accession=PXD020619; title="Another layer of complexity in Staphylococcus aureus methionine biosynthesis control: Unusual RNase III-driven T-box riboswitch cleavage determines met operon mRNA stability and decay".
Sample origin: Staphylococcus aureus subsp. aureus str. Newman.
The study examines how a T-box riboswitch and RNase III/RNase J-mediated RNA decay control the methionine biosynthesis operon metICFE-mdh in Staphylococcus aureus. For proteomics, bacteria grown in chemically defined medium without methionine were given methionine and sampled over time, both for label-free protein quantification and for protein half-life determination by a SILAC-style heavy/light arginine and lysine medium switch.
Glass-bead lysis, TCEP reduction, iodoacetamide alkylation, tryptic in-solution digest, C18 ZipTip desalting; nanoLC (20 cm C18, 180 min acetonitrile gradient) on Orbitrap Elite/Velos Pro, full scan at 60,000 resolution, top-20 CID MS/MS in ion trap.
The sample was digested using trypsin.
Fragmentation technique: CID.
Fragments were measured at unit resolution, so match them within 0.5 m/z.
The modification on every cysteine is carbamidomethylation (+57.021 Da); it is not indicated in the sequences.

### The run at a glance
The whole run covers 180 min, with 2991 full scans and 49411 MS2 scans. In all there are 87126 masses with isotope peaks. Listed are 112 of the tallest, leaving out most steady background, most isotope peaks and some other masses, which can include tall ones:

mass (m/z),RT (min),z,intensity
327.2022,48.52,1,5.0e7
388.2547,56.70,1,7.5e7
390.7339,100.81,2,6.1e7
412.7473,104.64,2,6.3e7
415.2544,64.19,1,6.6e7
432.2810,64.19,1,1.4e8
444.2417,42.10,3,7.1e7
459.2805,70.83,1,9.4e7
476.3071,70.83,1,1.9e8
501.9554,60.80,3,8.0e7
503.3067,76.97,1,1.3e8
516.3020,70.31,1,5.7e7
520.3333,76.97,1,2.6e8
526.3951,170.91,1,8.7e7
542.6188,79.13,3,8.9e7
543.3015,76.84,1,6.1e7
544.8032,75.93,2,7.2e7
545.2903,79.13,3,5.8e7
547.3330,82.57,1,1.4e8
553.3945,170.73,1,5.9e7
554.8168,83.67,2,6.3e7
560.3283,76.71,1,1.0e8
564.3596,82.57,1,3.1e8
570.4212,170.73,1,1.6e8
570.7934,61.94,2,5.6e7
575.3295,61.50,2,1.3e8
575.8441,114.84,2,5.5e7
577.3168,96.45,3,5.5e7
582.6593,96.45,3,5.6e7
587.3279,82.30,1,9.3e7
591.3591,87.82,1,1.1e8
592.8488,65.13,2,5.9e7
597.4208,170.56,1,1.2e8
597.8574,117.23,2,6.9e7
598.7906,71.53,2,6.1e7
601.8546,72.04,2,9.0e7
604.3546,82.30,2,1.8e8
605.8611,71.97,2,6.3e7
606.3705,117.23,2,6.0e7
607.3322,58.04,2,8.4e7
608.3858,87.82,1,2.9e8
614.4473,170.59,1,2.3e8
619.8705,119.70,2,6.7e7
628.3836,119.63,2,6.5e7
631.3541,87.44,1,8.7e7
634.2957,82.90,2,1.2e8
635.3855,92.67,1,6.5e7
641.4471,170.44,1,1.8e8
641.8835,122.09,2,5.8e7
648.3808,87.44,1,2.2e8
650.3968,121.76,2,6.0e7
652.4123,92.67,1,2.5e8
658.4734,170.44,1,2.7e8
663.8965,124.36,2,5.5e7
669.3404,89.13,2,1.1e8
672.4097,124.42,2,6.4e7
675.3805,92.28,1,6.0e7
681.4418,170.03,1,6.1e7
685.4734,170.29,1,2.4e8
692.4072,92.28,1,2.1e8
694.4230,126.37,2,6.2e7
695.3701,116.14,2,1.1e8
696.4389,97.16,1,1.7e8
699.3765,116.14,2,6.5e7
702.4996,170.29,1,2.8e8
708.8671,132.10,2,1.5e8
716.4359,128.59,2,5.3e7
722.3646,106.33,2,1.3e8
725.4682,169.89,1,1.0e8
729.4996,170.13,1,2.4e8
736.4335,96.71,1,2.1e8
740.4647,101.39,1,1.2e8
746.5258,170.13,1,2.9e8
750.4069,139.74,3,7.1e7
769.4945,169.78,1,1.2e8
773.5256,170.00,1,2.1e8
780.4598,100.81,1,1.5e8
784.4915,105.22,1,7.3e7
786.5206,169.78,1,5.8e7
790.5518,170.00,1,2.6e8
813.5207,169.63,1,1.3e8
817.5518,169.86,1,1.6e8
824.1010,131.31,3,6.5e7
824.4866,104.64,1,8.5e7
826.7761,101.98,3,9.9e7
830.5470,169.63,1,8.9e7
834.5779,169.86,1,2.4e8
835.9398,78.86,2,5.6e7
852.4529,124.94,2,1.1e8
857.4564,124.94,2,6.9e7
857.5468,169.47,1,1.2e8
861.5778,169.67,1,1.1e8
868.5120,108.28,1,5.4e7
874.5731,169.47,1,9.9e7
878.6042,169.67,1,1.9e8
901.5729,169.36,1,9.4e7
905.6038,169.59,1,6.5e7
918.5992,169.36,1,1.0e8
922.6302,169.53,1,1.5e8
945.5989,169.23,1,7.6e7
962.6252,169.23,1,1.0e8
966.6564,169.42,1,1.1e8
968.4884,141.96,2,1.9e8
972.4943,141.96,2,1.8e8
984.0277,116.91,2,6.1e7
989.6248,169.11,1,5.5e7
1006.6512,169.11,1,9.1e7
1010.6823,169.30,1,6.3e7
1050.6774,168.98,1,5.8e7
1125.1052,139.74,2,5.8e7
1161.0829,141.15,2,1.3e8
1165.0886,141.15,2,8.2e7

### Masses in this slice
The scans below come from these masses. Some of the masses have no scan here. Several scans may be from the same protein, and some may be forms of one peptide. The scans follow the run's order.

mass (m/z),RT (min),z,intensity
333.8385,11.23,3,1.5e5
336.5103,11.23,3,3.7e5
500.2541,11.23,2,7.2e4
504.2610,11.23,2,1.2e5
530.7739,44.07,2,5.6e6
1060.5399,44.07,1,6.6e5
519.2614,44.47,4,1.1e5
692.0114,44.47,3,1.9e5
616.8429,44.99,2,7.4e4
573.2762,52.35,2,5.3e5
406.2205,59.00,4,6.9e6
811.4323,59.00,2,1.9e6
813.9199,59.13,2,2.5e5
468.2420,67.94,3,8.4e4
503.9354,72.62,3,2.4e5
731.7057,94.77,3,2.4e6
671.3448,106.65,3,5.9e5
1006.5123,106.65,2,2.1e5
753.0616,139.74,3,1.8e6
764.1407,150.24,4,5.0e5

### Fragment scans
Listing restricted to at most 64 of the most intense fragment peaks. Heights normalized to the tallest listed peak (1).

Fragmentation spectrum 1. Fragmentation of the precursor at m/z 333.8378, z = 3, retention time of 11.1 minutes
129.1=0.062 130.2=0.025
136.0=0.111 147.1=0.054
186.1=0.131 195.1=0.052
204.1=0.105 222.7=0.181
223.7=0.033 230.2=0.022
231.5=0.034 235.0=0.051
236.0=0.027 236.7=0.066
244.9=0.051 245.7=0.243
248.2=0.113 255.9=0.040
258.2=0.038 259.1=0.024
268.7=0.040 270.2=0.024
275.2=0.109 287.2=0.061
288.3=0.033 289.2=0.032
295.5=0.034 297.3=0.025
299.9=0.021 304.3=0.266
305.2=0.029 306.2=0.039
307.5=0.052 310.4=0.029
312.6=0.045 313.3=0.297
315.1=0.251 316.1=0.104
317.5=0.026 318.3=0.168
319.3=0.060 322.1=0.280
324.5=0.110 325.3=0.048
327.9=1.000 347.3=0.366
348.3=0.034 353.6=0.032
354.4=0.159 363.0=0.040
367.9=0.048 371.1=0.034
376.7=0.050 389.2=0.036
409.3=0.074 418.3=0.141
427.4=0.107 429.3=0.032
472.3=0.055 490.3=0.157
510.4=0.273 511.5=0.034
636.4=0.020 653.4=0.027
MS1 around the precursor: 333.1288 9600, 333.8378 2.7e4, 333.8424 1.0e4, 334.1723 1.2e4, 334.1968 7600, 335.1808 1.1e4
Peptide matches:
1) HHNTYVTK (very strong, 99%)
Fragment matches: 136.0 imm(Y), 147.1 y1, 230.2 y2-H2O, 245.7 b4++, 248.2 y2, 275.2 b2, 306.2 y5++, 318.3 b5-H2O++, 347.3 y3, 354.4 y6-H2O++, 376.7 b6++, 389.2 b3, 418.3 b7-H2O++, 427.4 b7++, 490.3 b4, 510.4 y4, 511.5 y4 iso1

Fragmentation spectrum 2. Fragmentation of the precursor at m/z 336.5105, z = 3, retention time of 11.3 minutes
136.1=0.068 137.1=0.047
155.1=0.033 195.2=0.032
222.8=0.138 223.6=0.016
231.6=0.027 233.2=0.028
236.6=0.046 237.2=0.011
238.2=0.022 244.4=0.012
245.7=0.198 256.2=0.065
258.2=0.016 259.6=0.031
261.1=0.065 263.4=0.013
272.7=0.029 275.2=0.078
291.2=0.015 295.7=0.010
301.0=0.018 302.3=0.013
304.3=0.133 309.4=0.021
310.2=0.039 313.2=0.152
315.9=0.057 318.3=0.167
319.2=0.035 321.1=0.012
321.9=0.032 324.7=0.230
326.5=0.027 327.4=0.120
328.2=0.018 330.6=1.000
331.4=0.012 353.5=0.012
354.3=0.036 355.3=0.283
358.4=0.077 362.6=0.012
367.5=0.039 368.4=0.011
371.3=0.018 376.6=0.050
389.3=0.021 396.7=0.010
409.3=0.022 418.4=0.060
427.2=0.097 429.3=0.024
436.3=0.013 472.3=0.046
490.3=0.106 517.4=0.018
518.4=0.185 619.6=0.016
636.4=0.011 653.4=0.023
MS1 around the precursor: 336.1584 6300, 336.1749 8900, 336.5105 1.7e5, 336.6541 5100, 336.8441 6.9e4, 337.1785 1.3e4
Against scan 1, this peptide measures about 8.02 Da heavier. Shared peaks include scan 1's b2, b3, b4, b4++ and b7++. Moved by the same mass, divided by the ion's charge: that scan's y1 to 155.1, y2 to 256.2, y3 to 355.3, y4 to 518.4, y5++ to 310.2.
Peptide matches:
1) HHNTYVTK(+8.01) (very strong, 99%)
Fragment matches: 136.1 imm(Y), 155.1 y1, 195.2 b3++, 245.7 b4++, 256.2 y2, 275.2 b2, 310.2 y5++, 318.3 b5-H2O++, 327.4 b5++, 330.6 prec-H2O+++, 355.3 y3, 389.3 b3, 427.2 b7++, 472.3 b4-H2O, 490.3 b4, 518.4 y4, 653.4 b5

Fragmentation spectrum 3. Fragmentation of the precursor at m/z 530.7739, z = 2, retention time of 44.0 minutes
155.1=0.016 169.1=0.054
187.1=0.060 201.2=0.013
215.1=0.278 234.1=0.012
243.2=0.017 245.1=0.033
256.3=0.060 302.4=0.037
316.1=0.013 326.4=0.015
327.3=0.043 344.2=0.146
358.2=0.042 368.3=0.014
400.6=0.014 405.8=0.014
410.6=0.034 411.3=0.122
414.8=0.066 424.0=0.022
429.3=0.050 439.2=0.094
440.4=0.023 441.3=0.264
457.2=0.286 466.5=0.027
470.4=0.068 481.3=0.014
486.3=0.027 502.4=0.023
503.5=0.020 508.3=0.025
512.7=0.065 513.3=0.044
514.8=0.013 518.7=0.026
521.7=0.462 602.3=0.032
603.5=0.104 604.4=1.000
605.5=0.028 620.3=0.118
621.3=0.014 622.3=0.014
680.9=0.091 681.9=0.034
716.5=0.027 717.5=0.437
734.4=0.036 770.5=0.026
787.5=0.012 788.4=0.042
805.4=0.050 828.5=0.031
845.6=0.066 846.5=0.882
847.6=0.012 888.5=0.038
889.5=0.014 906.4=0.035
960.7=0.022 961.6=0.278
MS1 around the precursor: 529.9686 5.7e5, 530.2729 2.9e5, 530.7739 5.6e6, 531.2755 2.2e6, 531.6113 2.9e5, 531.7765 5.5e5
Peptide matches:
1) VDELYNATK(+8.01) (very strong, 99%)
Fragment matches: 187.1 a2, 215.1 b2, 256.3 y2, 327.3 y3, 344.2 b3, 424.0 y7++, 429.3 a4, 439.2 b4-H2O, 440.4 b4-H2O iso1, 441.3 y4, 457.2 b4, 521.7 prec-H2O++, 602.3 b5-H2O, 604.4 y5, 605.5 y5 iso1, 620.3 b5, 621.3 b5 iso1, 717.5 y6, 734.4 b6, 788.4 b7-NH3, 805.4 b7, 828.5 y7-H2O, 846.5 y7, 847.6 y7 iso1, 888.5 b8-H2O, 906.4 b8, 961.6 y8

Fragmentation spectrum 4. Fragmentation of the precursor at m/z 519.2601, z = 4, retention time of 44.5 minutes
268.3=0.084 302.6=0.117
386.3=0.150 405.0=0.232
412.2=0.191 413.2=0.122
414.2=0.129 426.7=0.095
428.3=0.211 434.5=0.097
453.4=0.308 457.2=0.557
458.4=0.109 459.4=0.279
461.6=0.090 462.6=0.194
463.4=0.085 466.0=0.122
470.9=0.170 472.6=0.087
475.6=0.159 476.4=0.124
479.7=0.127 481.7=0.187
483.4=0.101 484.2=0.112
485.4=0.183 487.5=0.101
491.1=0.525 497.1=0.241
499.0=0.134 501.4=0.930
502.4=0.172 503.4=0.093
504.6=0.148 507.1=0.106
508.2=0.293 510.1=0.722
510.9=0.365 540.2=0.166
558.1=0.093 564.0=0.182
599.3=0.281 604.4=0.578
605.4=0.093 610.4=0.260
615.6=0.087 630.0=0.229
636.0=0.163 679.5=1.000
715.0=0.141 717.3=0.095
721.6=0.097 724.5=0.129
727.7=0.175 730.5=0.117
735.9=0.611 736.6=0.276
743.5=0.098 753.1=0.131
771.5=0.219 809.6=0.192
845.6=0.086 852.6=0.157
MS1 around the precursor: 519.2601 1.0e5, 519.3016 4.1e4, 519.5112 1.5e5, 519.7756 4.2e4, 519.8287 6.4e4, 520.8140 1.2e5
Peptide matches:
1) LNEEKEKNDEQLFANPR (very strong, 99%)
Fragment matches: 386.3 y3, 453.4 b11+++, 457.2 y4, 458.4 y4 iso1, 491.1 b12+++, 604.4 y5, 605.4 y5 iso1, 679.5 b11++, 717.3 y6, 735.9 b12++, 743.5 b6, 809.6 b13++

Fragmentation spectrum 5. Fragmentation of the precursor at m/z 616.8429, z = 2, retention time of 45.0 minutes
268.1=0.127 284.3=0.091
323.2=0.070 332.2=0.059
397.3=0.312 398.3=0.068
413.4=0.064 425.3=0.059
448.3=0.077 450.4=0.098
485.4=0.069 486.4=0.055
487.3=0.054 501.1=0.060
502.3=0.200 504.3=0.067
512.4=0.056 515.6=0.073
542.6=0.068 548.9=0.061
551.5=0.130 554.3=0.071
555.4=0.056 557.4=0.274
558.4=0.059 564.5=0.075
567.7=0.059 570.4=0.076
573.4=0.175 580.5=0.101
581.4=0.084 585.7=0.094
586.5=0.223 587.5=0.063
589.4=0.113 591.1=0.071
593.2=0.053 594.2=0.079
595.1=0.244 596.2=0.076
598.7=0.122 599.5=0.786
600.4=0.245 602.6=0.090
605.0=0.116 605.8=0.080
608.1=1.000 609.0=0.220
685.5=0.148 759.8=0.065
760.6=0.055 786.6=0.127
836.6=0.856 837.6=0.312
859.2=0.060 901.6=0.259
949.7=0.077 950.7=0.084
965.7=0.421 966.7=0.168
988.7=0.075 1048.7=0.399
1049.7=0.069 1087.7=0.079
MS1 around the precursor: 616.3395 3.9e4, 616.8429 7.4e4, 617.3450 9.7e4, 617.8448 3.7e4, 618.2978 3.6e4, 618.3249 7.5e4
Peptide matches:
1) MK(+8.01)EPLNVEVR(+10.01) (very strong, 99%)
Fragment matches: 268.1 b2, 284.3 y2, 397.3 b3, 398.3 b3 iso1, 413.4 y3, 512.4 y4, 551.5 y9++, 589.4 b5-H2O, 608.1 prec-H2O++, 836.6 y7, 837.6 y7 iso1, 949.7 b8, 965.7 y8, 966.7 y8 iso1, 1048.7 b9, 1049.7 b9 iso1

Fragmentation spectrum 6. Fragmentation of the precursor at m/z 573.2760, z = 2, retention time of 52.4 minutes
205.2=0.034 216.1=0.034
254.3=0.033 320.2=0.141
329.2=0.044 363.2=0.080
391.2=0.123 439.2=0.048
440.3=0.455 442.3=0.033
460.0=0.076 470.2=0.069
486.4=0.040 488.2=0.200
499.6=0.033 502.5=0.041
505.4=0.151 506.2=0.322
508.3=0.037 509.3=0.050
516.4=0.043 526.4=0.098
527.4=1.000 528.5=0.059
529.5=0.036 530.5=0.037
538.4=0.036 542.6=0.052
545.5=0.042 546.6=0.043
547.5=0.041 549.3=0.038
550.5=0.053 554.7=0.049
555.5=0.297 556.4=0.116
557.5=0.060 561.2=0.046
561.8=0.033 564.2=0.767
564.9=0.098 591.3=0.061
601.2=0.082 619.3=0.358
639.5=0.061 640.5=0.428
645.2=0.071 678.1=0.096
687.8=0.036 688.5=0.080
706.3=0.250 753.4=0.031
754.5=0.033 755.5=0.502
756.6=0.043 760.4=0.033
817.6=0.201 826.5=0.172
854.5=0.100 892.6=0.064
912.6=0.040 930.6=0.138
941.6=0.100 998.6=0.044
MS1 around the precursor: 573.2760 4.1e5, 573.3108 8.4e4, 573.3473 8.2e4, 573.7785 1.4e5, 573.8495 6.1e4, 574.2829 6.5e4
Peptide matches:
1) FGDADISPGTR(+10.01) (very strong, 99%)
Fragment matches: 205.2 b2, 320.2 b3, 363.2 a4, 391.2 b4, 440.3 y4, 488.2 b5-H2O, 506.2 b5, 509.3 y5-H2O, 527.4 y5, 528.5 y5 iso1, 564.2 prec-H2O++, 591.3 a6, 601.2 b6-H2O, 619.3 b6, 640.5 y6, 688.5 b7-H2O, 706.3 b7, 755.5 y7, 756.6 y7 iso1, 826.5 y8, 941.6 y9, 998.6 y10

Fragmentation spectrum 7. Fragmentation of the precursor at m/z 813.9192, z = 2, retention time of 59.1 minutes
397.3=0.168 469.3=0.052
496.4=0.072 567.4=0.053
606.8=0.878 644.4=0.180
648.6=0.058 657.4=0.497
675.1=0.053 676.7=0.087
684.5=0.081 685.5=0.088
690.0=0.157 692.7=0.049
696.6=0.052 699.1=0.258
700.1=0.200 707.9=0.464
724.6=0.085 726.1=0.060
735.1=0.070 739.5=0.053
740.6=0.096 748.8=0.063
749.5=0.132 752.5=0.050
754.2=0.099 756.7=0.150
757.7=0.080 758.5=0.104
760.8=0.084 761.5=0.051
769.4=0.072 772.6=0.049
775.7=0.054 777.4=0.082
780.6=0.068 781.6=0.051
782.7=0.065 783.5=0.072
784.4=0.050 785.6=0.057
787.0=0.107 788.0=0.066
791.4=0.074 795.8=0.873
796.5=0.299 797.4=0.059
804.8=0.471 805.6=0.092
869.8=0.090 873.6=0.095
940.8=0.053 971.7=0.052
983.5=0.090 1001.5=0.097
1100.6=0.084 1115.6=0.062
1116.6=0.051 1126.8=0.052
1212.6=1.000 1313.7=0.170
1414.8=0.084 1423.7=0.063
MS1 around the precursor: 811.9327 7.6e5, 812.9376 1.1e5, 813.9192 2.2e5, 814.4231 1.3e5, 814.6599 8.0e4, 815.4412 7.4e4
Peptide matches:
1) IVTTPNQDNPLTEGK (very strong, 98%)
Fragment matches: 397.3 b4-H2O, 606.8 y11++, 644.4 y6, 657.4 y12++, 699.1 y13-H2O++, 707.9 y13++, 758.5 y7, 804.8 prec-H2O++, 873.6 y8, 983.5 b9, 1001.5 y9, 1115.6 y10, 1116.6 y10 iso1, 1212.6 y11, 1313.7 y12, 1414.8 y13, 1423.7 b13

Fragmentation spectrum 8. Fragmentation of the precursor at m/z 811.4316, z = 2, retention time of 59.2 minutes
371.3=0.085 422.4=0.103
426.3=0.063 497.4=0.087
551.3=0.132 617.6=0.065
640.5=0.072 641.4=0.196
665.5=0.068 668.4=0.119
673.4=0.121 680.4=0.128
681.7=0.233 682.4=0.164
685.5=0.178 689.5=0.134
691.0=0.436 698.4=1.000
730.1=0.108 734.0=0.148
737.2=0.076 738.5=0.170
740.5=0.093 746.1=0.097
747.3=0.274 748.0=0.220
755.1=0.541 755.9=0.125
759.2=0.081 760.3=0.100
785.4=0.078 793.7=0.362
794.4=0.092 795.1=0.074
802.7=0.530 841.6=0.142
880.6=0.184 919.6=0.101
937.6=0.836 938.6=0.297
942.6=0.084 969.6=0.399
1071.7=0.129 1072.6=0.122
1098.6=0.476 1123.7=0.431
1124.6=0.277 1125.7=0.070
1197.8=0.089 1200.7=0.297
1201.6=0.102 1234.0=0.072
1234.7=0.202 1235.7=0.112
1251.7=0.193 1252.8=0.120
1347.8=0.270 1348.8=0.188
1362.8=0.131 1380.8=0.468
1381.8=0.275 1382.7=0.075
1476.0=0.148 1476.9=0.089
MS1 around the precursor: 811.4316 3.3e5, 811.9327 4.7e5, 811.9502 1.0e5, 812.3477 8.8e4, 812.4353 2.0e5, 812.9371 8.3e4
Peptide matches:
1) IKEQWGSLEEFKK (very strong, 99%)
Fragment matches: 371.3 b3, 422.4 y3, 551.3 y4, 617.6 y10-H2O++, 665.5 b11-H2O++, 668.4 b5-NH3, 680.4 y5, 685.5 b5, 691.0 y11++, 738.5 b12++, 755.1 y12++, 793.7 y6, 802.7 prec-H2O++, 880.6 y7, 919.6 y8-H2O, 937.6 y8, 938.6 y8 iso1, 942.6 b8, 1071.7 b9, 1123.7 y9, 1124.6 y9 iso1, 1200.7 b10, 1201.6 b10 iso1, 1234.7 y10-NH3, 1235.7 y10-NH3 iso1, 1251.7 y10, 1252.8 y10 iso1, 1347.8 b11, 1348.8 b11 iso1, 1362.8 y11-H2O, 1380.8 y11, 1381.8 y11 iso1, 1476.0 b12, 1476.9 b12 iso1

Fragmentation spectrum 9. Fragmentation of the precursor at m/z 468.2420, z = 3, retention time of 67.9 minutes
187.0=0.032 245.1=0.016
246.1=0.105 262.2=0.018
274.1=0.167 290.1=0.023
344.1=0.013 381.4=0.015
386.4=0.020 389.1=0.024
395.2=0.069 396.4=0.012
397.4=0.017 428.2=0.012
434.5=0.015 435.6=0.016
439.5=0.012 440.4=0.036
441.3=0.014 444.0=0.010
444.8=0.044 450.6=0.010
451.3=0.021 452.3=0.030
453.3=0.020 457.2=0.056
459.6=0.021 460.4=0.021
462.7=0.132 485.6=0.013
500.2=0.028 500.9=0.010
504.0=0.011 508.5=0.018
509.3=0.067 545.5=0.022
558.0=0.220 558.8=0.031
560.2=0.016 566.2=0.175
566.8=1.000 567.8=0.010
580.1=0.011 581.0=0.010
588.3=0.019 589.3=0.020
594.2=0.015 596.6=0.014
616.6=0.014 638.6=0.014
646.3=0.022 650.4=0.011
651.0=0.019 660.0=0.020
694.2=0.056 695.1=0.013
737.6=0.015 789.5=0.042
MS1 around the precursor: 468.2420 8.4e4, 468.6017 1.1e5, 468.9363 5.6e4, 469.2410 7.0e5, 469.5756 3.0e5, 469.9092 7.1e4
Peptide matches: unidentified

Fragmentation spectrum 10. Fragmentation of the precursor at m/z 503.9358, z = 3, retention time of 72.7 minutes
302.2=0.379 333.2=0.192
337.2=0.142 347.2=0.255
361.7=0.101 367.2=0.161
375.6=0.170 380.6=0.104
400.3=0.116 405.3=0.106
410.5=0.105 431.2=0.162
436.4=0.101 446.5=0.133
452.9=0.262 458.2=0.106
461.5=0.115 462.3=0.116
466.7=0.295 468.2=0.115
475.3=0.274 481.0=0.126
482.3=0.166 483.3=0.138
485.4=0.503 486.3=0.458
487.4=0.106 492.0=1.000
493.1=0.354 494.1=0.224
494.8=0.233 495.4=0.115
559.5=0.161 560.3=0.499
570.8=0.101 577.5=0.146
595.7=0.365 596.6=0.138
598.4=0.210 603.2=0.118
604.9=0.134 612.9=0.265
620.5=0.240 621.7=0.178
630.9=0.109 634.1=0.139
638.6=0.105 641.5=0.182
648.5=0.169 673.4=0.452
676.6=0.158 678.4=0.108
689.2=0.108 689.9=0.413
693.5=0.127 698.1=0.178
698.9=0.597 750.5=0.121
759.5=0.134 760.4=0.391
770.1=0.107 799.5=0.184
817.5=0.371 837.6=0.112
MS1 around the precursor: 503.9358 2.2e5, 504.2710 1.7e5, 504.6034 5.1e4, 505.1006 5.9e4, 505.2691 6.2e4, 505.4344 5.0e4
Peptide matches:
1) IK(+8.01)EQWGSLEEFK(+8.01) (very strong, 99%)
Fragment matches: 302.2 y2, 347.2 b5++, 431.2 y3, 560.3 y4, 604.9 b10++, 630.9 y10++, 673.4 y5, 678.4 b11++, 698.9 y11++, 760.4 y6, 817.5 y7

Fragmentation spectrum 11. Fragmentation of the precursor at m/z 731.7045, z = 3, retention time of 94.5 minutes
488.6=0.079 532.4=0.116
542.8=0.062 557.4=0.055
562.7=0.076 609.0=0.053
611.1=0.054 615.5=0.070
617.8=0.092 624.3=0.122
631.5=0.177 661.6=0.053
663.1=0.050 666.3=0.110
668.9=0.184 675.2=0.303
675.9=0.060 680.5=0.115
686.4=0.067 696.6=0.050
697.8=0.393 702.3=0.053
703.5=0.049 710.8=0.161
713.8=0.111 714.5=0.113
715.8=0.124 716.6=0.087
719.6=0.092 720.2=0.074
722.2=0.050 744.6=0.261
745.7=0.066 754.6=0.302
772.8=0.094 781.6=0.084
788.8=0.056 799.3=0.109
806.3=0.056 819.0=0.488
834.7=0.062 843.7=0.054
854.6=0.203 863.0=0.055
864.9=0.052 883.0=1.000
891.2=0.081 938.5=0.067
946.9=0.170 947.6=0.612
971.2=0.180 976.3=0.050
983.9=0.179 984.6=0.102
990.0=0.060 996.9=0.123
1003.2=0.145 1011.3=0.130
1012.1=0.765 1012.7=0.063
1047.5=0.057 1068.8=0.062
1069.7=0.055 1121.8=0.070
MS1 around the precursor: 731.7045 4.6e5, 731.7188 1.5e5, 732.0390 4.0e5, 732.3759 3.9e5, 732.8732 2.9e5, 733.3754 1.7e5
Peptide matches: unknown

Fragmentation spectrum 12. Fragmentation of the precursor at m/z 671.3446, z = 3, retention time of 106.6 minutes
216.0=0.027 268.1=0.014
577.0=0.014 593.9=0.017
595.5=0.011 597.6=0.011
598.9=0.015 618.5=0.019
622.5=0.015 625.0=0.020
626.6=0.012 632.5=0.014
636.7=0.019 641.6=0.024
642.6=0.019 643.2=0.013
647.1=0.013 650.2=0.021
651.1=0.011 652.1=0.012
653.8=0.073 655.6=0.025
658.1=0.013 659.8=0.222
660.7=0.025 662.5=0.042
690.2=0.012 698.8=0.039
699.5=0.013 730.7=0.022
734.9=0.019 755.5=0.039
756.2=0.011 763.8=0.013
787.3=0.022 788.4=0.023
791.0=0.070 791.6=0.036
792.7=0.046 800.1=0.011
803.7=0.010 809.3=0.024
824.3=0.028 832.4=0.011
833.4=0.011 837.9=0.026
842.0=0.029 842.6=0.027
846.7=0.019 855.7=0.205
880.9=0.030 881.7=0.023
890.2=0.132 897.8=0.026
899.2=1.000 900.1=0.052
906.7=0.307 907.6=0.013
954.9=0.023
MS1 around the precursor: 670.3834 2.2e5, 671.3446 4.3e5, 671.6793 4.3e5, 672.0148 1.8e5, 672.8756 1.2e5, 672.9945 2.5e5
Peptide matches:
1) SQSEALDELDK(+8.01)LGFTTNK(+8.01) (very strong, 99%)
Fragment matches: 216.0 b2, 641.6 y11++, 698.8 y12++, 755.5 y13++, 788.4 y7, 791.0 y14++, 855.7 y15++, 890.2 y16-H2O++, 899.2 y16++

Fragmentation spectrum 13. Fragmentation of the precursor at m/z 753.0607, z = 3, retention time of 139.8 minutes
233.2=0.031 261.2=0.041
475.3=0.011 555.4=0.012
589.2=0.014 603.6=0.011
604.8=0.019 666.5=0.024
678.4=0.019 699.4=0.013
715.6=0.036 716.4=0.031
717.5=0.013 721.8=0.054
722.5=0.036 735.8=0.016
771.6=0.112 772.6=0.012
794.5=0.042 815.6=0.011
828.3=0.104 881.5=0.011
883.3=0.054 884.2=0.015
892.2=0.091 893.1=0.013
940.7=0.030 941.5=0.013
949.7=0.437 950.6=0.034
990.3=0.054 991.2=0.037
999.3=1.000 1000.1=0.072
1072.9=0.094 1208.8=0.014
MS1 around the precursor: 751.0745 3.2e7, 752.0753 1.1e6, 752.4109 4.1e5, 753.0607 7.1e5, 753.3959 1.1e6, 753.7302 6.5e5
Peptide matches:
1) LFVDQIVSFVNNSPYEHLK(+8.01) (very strong, 99%)
Fragment matches: 233.2 a2, 261.2 b2, 666.5 y17+++, 715.6 y18+++, 721.8 y12++, 771.6 y13++, 794.5 y6, 828.3 y14++, 892.2 y15++, 940.7 y16-H2O++, 949.7 y16++, 990.3 y17-H2O++, 999.3 y17++, 1072.9 y18++

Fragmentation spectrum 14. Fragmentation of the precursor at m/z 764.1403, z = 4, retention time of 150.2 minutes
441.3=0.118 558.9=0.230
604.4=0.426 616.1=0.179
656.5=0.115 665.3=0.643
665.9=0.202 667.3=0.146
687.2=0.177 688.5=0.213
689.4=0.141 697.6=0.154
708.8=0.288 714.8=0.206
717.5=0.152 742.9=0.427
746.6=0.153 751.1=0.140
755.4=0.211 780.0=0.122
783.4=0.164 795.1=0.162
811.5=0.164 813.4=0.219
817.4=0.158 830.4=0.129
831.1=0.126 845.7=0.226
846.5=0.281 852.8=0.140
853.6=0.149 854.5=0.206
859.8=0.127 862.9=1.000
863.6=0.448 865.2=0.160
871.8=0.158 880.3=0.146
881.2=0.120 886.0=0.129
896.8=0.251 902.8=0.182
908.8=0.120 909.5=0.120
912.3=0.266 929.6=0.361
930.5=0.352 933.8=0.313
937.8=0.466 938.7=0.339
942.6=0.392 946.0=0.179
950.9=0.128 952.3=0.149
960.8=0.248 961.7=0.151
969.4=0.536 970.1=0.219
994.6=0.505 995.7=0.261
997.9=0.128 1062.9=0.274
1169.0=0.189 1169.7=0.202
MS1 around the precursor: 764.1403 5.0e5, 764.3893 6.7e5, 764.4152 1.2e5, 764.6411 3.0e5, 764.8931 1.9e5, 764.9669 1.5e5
Relative to scan 3, this peptide measures about 1993.00 Da heavier. Shared peaks include that scan's y4, y5, y6 and y7.
Peptide matches:
1) R(+10.01)PDYIGAFWNVVNWEK(+8.01)VDELYNATK(+8.01) (very strong, 99%)
Fragment matches: 441.3 y4, 558.9 b9++, 604.4 y5, 665.3 b11++ or b16+++, 717.5 y6, 783.4 b7, 813.4 y13++, 846.5 y7, 862.9 y14++, 865.2 b14++, 929.6 b15++, 933.8 b23+++, 969.4 y16++, 997.9 b16++, 1062.9 y17++

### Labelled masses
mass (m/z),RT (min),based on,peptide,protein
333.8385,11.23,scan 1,HHNTYVTK,sodA (or a close relative)
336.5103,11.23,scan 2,HHNTYVTK(+8.01),sodA (or a close relative)
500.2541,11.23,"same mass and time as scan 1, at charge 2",HHNTYVTK,sodA (or a close relative)
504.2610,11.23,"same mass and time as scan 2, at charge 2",HHNTYVTK(+8.01),sodA (or a close relative)
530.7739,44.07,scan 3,VDELYNATK(+8.01),sodA
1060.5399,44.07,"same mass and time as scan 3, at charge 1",VDELYNATK(+8.01),sodA
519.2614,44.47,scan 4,LNEEKEKNDEQLFANPR,ligA
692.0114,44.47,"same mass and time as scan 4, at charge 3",LNEEKEKNDEQLFANPR,ligA
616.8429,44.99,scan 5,MK(+8.01)EPLNVEVR(+10.01),ligA
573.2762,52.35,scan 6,FGDADISPGTR(+10.01),Uncharacterized protein (A0A0H3KGE4)
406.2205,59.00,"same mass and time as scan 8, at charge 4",IKEQWGSLEEFKK,sodA
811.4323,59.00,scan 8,IKEQWGSLEEFKK,sodA
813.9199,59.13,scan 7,IVTTPNQDNPLTEGK,sodA (or a close relative)
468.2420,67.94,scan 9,unknown,-
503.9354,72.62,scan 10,IK(+8.01)EQWGSLEEFK(+8.01),sodA
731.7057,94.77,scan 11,unknown,-
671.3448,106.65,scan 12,SQSEALDELDK(+8.01)LGFTTNK(+8.01),ligA
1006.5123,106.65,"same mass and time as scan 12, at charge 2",SQSEALDELDK(+8.01)LGFTTNK(+8.01),ligA
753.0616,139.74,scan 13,LFVDQIVSFVNNSPYEHLK(+8.01),azo1
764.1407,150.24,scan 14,R(+10.01)PDYIGAFWNVVNWEK(+8.01)VDELYNATK(+8.01),sodA

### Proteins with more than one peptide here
- Scans 1, 2, 3, 7, 8, 10 and 14: 6 peptides of Superoxide dismutase [Mn/Fe] 1 (sodA, P0A0J1). These scans cover residues 31-38, 102-114, 140-154 and 175-199 of its 199 residues. 2 of the peptides could also come from a close relative.
- Scans 4, 5 and 12: 3 peptides of DNA ligase (ligA, A6QID2). These scans cover residues 156-165, 178-194 and 231-248 of its 667 residues.